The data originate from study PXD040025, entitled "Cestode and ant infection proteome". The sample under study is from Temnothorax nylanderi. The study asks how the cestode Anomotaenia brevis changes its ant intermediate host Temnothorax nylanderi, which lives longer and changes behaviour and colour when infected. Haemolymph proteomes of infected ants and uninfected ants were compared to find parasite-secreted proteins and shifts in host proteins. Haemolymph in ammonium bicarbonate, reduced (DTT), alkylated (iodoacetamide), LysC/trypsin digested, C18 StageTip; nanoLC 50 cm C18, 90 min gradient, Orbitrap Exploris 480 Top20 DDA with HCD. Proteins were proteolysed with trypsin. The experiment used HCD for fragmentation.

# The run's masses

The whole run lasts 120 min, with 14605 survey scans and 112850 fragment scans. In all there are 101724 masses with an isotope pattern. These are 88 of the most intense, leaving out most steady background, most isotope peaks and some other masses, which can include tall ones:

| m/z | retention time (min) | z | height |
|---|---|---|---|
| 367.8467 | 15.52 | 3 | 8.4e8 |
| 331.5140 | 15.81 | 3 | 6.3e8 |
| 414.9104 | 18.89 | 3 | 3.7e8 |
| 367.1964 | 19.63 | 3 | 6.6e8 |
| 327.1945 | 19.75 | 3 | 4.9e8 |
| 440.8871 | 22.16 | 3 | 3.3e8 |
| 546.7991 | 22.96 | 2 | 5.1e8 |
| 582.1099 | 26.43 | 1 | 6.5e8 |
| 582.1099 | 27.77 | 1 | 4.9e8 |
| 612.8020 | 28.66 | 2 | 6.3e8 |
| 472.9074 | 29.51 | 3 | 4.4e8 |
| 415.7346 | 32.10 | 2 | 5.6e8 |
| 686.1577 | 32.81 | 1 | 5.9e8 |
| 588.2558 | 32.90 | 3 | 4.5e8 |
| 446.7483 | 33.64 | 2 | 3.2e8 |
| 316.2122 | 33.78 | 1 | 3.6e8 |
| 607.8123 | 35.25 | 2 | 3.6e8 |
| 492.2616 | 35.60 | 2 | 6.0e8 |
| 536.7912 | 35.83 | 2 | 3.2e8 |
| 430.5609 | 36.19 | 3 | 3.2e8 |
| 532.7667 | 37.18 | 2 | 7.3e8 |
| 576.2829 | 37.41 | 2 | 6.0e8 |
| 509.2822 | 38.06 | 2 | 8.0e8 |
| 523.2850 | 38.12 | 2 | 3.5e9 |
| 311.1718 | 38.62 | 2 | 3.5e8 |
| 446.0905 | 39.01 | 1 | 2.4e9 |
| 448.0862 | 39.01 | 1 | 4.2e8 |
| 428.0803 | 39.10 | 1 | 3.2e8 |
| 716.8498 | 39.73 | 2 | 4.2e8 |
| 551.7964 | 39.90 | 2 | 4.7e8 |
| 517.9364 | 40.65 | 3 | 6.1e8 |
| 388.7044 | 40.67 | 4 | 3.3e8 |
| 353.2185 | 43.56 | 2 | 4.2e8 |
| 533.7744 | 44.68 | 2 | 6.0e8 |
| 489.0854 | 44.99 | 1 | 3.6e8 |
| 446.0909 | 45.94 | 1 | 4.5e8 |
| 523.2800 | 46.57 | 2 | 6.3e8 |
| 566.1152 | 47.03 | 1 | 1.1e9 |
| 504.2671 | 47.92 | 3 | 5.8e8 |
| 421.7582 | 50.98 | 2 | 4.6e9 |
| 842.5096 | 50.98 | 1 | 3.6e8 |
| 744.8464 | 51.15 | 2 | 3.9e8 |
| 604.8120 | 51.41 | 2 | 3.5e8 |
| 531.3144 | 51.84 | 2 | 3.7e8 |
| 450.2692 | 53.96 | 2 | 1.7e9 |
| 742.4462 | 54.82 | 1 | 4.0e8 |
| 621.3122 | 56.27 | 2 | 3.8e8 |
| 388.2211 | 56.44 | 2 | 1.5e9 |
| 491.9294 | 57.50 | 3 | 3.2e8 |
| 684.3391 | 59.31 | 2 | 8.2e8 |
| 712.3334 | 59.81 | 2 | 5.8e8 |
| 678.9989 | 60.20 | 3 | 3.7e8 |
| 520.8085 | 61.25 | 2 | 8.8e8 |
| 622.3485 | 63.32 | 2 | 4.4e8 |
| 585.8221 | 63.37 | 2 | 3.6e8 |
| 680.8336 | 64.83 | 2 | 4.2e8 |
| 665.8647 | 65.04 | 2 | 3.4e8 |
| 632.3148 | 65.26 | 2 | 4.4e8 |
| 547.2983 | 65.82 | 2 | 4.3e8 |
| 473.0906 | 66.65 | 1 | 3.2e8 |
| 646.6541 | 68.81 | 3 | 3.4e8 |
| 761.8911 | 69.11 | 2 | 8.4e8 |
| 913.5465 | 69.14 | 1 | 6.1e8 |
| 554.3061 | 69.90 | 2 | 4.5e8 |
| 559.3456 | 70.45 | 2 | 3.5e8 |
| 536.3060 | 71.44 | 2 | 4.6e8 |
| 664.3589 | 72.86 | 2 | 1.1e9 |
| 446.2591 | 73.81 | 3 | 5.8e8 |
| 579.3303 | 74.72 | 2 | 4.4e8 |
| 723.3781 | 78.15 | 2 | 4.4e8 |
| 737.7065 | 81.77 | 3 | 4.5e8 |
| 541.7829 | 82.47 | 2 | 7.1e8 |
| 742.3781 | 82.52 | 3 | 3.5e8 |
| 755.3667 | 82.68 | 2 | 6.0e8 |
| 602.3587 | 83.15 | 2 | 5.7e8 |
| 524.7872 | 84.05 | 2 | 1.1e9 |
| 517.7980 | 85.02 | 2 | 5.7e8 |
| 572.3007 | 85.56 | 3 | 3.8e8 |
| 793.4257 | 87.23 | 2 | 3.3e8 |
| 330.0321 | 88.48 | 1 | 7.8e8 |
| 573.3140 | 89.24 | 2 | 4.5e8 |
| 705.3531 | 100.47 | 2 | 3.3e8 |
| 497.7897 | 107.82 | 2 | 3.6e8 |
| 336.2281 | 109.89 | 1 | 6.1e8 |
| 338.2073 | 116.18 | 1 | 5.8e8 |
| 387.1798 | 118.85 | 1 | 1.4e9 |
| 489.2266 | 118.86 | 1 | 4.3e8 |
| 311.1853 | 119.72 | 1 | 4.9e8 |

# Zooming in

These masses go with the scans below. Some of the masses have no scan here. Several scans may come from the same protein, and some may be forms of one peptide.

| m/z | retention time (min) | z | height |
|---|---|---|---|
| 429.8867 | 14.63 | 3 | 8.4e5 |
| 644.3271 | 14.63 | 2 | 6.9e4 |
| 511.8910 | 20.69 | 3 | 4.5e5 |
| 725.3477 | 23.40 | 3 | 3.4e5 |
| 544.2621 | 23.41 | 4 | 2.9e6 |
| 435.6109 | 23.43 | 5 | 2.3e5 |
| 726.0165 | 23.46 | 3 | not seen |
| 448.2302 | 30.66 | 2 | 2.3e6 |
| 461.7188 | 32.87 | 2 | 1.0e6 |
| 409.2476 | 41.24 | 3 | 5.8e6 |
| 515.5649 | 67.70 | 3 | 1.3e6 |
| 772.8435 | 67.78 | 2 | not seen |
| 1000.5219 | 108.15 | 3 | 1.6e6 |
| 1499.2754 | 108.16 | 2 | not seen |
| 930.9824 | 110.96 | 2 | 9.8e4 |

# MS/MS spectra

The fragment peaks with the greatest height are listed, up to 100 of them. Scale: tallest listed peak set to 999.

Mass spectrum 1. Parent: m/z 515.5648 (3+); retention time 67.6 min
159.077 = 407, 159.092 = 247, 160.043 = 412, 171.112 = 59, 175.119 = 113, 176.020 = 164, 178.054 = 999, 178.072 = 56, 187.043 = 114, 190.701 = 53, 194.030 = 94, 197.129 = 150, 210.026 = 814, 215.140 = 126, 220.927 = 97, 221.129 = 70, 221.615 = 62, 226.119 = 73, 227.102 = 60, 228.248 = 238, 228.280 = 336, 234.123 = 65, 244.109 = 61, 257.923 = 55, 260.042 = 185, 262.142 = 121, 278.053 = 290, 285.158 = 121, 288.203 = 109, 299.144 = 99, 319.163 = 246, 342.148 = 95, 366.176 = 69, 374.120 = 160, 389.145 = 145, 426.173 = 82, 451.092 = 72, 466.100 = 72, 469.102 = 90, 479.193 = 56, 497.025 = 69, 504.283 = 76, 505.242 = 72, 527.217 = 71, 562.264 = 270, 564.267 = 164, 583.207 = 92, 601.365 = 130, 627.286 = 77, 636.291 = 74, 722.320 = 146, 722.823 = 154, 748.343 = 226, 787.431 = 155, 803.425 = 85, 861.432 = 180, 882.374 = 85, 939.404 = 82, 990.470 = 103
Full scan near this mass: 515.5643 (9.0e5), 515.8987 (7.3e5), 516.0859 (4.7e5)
Fragment assignments:
| m/z | ion |
|---|---|
| 262.142 | y2 |
| 319.163 | y3 |
| 505.242 | y4 |
| 562.264 | y5 |
| 748.343 | y6 |
| 861.432 | y7 |
| 990.470 | y8 |
| 564.267 | y9++ |
| 636.291 | y11++ |
| 722.320 | y13++ |
| 159.077 | b2 |
| 627.286 | y11-H2O++ |
| 159.092 | immonium W |
| 722.823 | y13++ isotope |
Call: TGDGSHELWGWGDK
Confidence in the match: 0.99
Other contenders: none found
Source protein: Acyl-delta desaturase (DBV15_01580, A0A4S2KYN6, Temnothorax longispinosus)

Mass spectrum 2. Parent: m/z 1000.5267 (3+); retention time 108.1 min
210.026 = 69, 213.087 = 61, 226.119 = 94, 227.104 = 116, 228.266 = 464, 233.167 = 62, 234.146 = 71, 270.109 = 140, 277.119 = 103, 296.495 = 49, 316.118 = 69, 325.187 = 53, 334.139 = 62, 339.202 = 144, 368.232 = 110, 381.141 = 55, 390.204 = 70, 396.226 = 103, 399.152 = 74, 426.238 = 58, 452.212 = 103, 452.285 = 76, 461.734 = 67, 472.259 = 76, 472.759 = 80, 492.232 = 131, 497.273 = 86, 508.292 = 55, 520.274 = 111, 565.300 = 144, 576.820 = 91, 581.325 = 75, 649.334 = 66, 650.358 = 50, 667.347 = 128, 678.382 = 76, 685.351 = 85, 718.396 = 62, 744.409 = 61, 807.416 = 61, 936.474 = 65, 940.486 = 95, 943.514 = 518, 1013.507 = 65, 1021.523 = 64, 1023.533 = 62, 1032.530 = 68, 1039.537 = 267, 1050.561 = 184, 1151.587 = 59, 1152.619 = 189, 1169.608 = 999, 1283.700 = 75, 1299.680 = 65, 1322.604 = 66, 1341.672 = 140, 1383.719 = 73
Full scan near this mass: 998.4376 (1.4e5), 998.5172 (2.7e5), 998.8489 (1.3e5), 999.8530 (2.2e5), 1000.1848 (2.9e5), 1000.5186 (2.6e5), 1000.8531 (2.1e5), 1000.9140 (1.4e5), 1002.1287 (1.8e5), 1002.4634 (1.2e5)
Fragment assignments:
| m/z | ion |
|---|---|
| 234.146 | y2 |
| 492.232 | y4 |
| 718.396 | y6 |
| 943.514 | y8 |
| 472.259 | y8++ |
| 1169.608 | y10 |
| 1383.719 | y12 |
| 396.226 | b4 |
| 497.273 | b5 |
| 685.351 | b7 |
| 940.486 | b10 |
| 1039.537 | b11 |
| 1152.619 | b12 |
| 1299.680 | b13 |
| 1151.587 | y10-H2O |
| 667.347 | b7-H2O |
| 1021.523 | b11-H2O |
| 368.232 | a4 |
| 226.119 | internal PQ |
| 227.104 | internal PE |
| 277.119 | internal FE |
| 325.187 | internal PNI |
| 334.139 | internal FEG |
| 339.202 | internal PQL |
| 390.204 | internal LFE |
| 426.238 | internal PNIT |
| 452.212 | internal PEPQ |
| 452.285 | internal PQLI |
| 565.300 | internal PEPQL |
| 678.382 | internal PEPQLI |
| 472.759 | y8++ isotope |
Call: APNITSTPTGVLFEGETLPEPQLIEESK at M+2
Confidence in the match: 0.90
Other contenders: none found
Source protein: Acyl-delta desaturase (DBV15_01580, A0A4S2KYN6, Temnothorax longispinosus)

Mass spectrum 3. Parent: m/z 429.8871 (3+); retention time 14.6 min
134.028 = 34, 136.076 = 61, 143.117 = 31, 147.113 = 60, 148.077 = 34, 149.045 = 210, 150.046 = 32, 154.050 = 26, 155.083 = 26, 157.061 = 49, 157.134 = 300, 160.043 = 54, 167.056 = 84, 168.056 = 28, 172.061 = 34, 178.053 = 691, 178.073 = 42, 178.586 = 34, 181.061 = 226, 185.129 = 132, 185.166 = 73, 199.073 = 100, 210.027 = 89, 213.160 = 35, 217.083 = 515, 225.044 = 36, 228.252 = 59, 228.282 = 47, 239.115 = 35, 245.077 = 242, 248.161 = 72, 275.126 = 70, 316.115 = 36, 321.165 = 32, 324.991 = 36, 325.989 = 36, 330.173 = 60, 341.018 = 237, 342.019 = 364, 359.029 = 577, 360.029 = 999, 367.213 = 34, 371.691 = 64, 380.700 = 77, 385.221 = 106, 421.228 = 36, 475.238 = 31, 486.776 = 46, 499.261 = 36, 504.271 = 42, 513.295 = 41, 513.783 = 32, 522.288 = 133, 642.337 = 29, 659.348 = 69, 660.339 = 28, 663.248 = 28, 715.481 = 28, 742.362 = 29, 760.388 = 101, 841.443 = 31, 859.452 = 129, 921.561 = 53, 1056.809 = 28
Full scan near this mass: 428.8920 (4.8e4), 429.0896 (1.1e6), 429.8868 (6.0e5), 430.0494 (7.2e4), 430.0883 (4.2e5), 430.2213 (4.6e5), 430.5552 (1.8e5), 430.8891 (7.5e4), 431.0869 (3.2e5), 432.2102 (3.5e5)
Fragment assignments:
| m/z | ion |
|---|---|
| 147.113 | y1 |
| 248.161 | y2 |
| 385.221 | y3 |
| 522.288 | y4 |
| 659.348 | y5 |
| 330.173 | y5++ |
| 760.388 | y6 |
| 380.700 | y6++ |
| 859.452 | y7 |
| 486.776 | y8++ |
| 245.077 | b2 |
| 316.115 | b3 |
| 367.213 | y3-H2O |
| 504.271 | y4-H2O |
| 321.165 | y5-H2O++ |
| 371.691 | y6-H2O++ |
| 841.443 | y7-H2O |
| 421.228 | y7-H2O++ |
| 513.295 | y9-H2O++ |
| 513.783 | y9-NH3++ |
| 217.083 | a2 |
Call: DEAIVTHHHTK
Confidence in the match: 0.99
Other contenders: none found
Source protein: Acyl-delta desaturase (DBV15_01580, A0A4S2KYN6, Temnothorax longispinosus)

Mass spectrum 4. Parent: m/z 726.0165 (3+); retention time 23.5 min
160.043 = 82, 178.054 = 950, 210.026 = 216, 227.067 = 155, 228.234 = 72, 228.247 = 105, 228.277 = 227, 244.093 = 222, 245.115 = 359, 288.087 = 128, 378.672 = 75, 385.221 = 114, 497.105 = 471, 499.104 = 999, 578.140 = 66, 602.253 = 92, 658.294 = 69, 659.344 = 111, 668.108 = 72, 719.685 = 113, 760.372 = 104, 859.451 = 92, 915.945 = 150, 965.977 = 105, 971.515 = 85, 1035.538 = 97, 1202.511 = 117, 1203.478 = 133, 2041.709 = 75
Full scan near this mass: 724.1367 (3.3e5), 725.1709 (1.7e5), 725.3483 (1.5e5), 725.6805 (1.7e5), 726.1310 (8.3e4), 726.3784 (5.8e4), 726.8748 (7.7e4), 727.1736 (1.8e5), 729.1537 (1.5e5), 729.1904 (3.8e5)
Fragment assignments:
| m/z | ion |
|---|---|
| 385.221 | y3 |
| 659.344 | y5 |
| 760.372 | y6 |
| 859.451 | y7 |
| 965.977 | y16++ |
| 244.093 | b2 |
| 602.253 | b5 |
| 1202.511 | b10 |
| 658.294 | b11++ |
| 227.067 | b2-NH3 |
Call: DQTQEERDEAIVTHHHTK at M+2
Confidence in the match: 0.90
Other contenders: none found
Source protein: Acyl-delta desaturase (DBV15_01580, A0A4S2KYN6, Temnothorax longispinosus)

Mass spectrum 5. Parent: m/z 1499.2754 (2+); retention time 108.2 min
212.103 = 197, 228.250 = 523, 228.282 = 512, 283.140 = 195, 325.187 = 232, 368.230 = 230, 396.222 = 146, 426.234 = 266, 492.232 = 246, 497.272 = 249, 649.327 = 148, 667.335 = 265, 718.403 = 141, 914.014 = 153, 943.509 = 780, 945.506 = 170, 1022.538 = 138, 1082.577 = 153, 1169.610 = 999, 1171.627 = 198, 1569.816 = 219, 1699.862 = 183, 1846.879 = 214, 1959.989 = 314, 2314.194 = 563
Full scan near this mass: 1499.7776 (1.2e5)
Fragment assignments:
| m/z | ion |
|---|---|
| 492.232 | y4 |
| 718.403 | y6 |
| 943.509 | y8 |
| 1169.610 | y10 |
| 1569.816 | y14 |
| 283.140 | b3 |
| 396.222 | b4 |
| 497.272 | b5 |
| 667.335 | b7-H2O |
| 368.230 | a4 |
| 212.103 | internal PN |
| 325.187 | internal PNI |
| 426.234 | internal PNIT |
Call: APNITSTPTGVLFEGETLPEPQLIEESK
Confidence in the match: 0.90
Other contenders: none found
Source protein: Acyl-delta desaturase (DBV15_01580, A0A4S2KYN6, Temnothorax longispinosus)

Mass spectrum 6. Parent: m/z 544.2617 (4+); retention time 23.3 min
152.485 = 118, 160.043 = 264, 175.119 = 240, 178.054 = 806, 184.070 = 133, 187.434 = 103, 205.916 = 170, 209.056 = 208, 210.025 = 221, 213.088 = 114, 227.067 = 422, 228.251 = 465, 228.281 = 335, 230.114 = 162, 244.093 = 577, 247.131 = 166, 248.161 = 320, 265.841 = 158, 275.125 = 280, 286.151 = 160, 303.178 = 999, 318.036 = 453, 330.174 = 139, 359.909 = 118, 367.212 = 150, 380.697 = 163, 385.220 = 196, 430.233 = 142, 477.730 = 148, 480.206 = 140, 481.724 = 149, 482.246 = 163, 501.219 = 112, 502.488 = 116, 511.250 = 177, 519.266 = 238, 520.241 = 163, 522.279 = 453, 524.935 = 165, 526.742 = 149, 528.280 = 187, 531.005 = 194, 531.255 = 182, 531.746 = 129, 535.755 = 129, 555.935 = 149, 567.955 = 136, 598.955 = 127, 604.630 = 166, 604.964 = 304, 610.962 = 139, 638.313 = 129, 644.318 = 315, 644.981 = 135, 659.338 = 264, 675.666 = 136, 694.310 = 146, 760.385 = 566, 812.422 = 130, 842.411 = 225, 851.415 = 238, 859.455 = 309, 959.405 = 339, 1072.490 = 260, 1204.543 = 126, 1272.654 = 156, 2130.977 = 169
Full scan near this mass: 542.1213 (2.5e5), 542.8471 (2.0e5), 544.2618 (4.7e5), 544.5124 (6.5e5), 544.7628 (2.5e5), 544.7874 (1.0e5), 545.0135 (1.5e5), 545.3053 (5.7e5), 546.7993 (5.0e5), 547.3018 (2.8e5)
Compared with scan 3, this peptide measures about 886.38 Da heavier. Shared peaks include scan 3's y2, y3, y4, y5, y5++, y6, y6++ and y7.
Fragment assignments:
| m/z | ion |
|---|---|
| 248.161 | y2 |
| 385.220 | y3 |
| 522.279 | y4 |
| 659.338 | y5 |
| 330.174 | y5++ |
| 760.385 | y6 |
| 380.697 | y6++ |
| 859.455 | y7 |
| 430.233 | y7++ |
| 524.935 | y13+++ |
| 851.415 | y14++ |
| 567.955 | y14+++ |
| 244.093 | b2 |
| 367.212 | y3-H2O |
| 227.067 | b2-NH3 |
Call: DQTQEERDEAIVTHHHTK
Confidence in the match: 0.99
Other contenders: none found
Source protein: Acyl-delta desaturase (DBV15_01580, A0A4S2KYN6, Temnothorax longispinosus)

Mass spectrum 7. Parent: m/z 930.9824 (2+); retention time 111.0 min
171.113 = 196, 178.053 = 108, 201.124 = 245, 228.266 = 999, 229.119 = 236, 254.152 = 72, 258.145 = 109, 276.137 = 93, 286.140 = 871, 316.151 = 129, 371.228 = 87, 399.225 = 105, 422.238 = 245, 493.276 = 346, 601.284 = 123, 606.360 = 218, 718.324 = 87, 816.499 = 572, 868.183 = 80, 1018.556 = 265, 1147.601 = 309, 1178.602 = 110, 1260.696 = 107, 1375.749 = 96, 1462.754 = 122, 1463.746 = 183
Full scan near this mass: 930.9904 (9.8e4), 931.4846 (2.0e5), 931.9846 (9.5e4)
Fragment assignments:
| m/z | ion |
|---|---|
| 422.238 | y3 |
| 493.276 | y4 |
| 606.360 | y5 |
| 816.499 | y7 |
| 1018.556 | y9 |
| 1147.601 | y10 |
| 1260.696 | y11 |
| 1462.754 | y13 |
| 171.113 | b2 |
| 286.140 | b3 |
| 399.225 | b4 |
| 601.284 | b6 |
| 258.145 | a3 |
| 371.228 | a4 |
| 201.124 | internal LS |
| 229.119 | internal ID |
| 276.137 | internal FQ |
| 316.151 | internal DLS |
| 1463.746 | y13 isotope |
Call: GIDLSDLESDPILAFQK
Confidence in the match: 0.99
Other contenders: none found
Source protein: Acyl-delta desaturase (DBV15_01580, A0A4S2KYN6, Temnothorax longispinosus)

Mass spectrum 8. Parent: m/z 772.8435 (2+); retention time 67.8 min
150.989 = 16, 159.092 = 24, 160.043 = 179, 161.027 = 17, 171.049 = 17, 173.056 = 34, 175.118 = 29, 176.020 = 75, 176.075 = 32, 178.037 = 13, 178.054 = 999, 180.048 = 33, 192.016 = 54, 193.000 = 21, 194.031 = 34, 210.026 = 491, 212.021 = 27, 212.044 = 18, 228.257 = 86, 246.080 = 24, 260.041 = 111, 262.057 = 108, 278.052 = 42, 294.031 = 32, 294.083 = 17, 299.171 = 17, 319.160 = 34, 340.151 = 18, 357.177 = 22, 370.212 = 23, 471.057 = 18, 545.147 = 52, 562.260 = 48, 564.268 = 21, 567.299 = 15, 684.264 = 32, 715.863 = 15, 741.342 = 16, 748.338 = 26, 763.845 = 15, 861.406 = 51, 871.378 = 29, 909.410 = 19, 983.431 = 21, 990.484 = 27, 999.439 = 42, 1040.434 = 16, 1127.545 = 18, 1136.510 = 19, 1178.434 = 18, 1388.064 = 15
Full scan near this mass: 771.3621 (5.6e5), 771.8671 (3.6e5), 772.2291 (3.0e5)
The same neutral mass as scan 1, in a different charge state and at about the same time. The peaks in common include that scan's y3, y5, y6, y8 and y9++.
Fragment assignments:
| m/z | ion |
|---|---|
| 319.160 | y3 |
| 562.260 | y5 |
| 748.338 | y6 |
| 990.484 | y8 |
| 1127.545 | y9 |
| 564.268 | y9++ |
| 684.264 | b7 |
| 983.431 | b9 |
| 1040.434 | b10 |
| 763.845 | parent-H2O++ |
| 159.092 | immonium W |
Call: TGDGSHELWGWGDK
Confidence in the match: 0.90
Other contenders: none found
Source protein: Acyl-delta desaturase (DBV15_01580, A0A4S2KYN6, Temnothorax longispinosus)

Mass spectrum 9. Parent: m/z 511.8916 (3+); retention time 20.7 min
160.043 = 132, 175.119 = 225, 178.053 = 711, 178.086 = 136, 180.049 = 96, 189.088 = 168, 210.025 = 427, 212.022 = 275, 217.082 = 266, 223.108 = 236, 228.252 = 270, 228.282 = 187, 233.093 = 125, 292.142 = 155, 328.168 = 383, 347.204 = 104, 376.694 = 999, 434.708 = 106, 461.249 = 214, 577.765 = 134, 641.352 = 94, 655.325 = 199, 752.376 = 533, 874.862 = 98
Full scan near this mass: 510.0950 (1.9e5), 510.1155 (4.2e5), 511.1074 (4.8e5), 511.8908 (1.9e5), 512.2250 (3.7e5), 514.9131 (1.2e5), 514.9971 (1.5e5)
Fragment assignments:
| m/z | ion |
|---|---|
| 175.119 | y1 |
| 347.204 | y3 |
| 461.249 | y4 |
| 655.325 | y5 |
| 328.168 | y5++ |
| 752.376 | y6 |
| 376.694 | y6++ |
| 577.765 | y10++ |
| 233.093 | b2-H2O |
| 223.108 | a2 |
| 189.088 | internal SE-CO |
| 217.082 | internal SE |
| 292.142 | internal PH(+57.02) |
Call: YSETDADPH(+57.02)NATR
Confidence in the match: 0.90
Other contenders: none found
Source protein: Acyl-delta desaturase (DBV15_01580, A0A4S2KYN6, Temnothorax longispinosus)

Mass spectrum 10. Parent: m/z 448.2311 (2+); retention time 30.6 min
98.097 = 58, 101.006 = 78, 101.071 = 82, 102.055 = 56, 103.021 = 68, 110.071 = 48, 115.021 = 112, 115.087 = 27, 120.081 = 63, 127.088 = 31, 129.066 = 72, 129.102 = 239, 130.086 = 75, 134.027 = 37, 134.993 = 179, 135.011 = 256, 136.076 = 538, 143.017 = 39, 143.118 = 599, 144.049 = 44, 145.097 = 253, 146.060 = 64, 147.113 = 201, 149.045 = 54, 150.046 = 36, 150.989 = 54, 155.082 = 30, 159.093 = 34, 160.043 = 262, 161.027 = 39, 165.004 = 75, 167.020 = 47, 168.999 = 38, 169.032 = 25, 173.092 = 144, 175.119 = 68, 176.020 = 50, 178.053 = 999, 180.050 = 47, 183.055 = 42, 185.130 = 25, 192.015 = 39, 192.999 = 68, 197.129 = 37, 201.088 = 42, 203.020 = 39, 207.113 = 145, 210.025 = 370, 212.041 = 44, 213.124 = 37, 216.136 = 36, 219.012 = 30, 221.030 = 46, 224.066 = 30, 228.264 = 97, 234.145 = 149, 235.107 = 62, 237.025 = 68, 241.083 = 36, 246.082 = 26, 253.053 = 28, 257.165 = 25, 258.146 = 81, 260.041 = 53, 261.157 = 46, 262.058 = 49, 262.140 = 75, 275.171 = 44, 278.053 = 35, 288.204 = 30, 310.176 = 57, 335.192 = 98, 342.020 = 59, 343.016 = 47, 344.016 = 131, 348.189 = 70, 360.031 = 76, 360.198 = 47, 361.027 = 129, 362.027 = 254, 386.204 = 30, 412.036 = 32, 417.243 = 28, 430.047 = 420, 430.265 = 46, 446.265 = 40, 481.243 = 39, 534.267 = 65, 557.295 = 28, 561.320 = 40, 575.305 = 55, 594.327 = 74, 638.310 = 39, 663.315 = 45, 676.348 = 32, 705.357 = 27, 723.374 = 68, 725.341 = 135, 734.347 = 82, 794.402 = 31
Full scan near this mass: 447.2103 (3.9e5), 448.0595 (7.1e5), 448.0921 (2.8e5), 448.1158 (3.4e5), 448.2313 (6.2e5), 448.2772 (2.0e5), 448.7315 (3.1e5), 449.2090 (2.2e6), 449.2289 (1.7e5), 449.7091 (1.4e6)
Fragment assignments:
| m/z | ion |
|---|---|
| 147.113 | y1 |
| 310.176 | y2 |
| 481.243 | y4 |
| 594.327 | y5 |
| 723.374 | y6 |
| 794.402 | y7 |
| 173.092 | b2 |
| 129.102 | y1-H2O |
| 130.086 | y1-NH3 |
| 705.357 | y6-H2O |
| 155.082 | b2-H2O |
| 145.097 | a2 |
| 102.055 | immonium E |
| 136.076 | immonium Y |
Call: TAELGNYK
Confidence in the match: 0.99
Other contenders: none found
Source protein: Acyl-delta desaturase (DBV15_01580, A0A4S2KYN6, Temnothorax longispinosus)

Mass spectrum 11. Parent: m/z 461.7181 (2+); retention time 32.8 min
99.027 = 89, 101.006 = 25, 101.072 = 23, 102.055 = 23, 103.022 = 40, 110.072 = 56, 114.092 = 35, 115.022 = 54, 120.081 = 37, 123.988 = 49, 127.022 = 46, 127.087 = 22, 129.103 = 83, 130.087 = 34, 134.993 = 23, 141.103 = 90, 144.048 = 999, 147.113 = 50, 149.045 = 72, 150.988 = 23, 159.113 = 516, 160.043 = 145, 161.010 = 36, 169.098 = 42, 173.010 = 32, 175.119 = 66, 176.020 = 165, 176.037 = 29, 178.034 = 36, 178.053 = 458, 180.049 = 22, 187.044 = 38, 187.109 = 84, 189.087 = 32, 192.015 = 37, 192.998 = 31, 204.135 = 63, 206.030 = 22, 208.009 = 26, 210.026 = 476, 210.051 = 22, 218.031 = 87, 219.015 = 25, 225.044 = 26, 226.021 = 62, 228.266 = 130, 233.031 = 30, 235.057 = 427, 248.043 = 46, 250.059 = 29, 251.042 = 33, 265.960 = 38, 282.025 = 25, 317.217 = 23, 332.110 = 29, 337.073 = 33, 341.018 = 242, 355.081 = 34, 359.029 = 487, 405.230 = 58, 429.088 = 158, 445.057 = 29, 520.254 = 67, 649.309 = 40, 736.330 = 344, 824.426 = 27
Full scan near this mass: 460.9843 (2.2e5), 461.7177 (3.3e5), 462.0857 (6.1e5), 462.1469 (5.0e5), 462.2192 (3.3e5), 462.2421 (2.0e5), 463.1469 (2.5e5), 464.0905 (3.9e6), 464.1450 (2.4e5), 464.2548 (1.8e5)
Fragment assignments:
| m/z | ion |
|---|---|
| 175.119 | y1 |
| 405.230 | y3 |
| 520.254 | y4 |
| 649.309 | y5 |
| 736.330 | y6 |
| 187.109 | b2 |
| 169.098 | b2-H2O |
| 159.113 | a2 |
| 102.055 | immonium E |
Call: SVSEDMVR
Confidence in the match: 0.70
Other contenders: none found
Source protein: Acyl-delta desaturase (DBV15_01580, A0A4S2KYN6, Temnothorax longispinosus), if the peptide is right

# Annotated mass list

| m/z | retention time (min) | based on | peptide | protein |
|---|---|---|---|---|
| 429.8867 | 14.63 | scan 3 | DEAIVTHHHTK | Acyl-delta desaturase (A0A4S2KYN6) |
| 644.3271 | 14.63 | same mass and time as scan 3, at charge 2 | DEAIVTHHHTK | Acyl-delta desaturase (A0A4S2KYN6) |
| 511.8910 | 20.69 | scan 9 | YSETDADPH(+57.02)NATR | Acyl-delta desaturase (A0A4S2KYN6) |
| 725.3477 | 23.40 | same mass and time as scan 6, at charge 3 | DQTQEERDEAIVTHHHTK | Acyl-delta desaturase (A0A4S2KYN6) |
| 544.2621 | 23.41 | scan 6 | DQTQEERDEAIVTHHHTK | Acyl-delta desaturase (A0A4S2KYN6) |
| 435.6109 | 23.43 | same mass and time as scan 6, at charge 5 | DQTQEERDEAIVTHHHTK | Acyl-delta desaturase (A0A4S2KYN6) |
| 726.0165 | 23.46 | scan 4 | DQTQEERDEAIVTHHHTK at M+2 | Acyl-delta desaturase (A0A4S2KYN6) |
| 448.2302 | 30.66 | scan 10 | TAELGNYK | Acyl-delta desaturase (A0A4S2KYN6) |
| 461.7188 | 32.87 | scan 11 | SVSEDMVR (uncertain) | Acyl-delta desaturase (A0A4S2KYN6), if the peptide is right |
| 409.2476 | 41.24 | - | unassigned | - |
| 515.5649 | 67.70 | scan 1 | TGDGSHELWGWGDK | Acyl-delta desaturase (A0A4S2KYN6) |
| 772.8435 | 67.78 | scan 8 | TGDGSHELWGWGDK | Acyl-delta desaturase (A0A4S2KYN6) |
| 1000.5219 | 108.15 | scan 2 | APNITSTPTGVLFEGETLPEPQLIEESK at M+2 | Acyl-delta desaturase (A0A4S2KYN6) |
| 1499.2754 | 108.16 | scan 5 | APNITSTPTGVLFEGETLPEPQLIEESK | Acyl-delta desaturase (A0A4S2KYN6) |
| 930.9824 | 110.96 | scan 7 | GIDLSDLESDPILAFQK | Acyl-delta desaturase (A0A4S2KYN6) |

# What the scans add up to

- Scans 1, 2, 3, 4, 5, 6, 7, 8, 9 and 10: 7 peptides of Acyl-delta desaturase (DBV15_01580, A0A4S2KYN6, Temnothorax longispinosus). These scans cover residues 2-29, 131-143, 167-183, 278-285 and 320-351 of its 353 residues. Scan 11 may belong here too.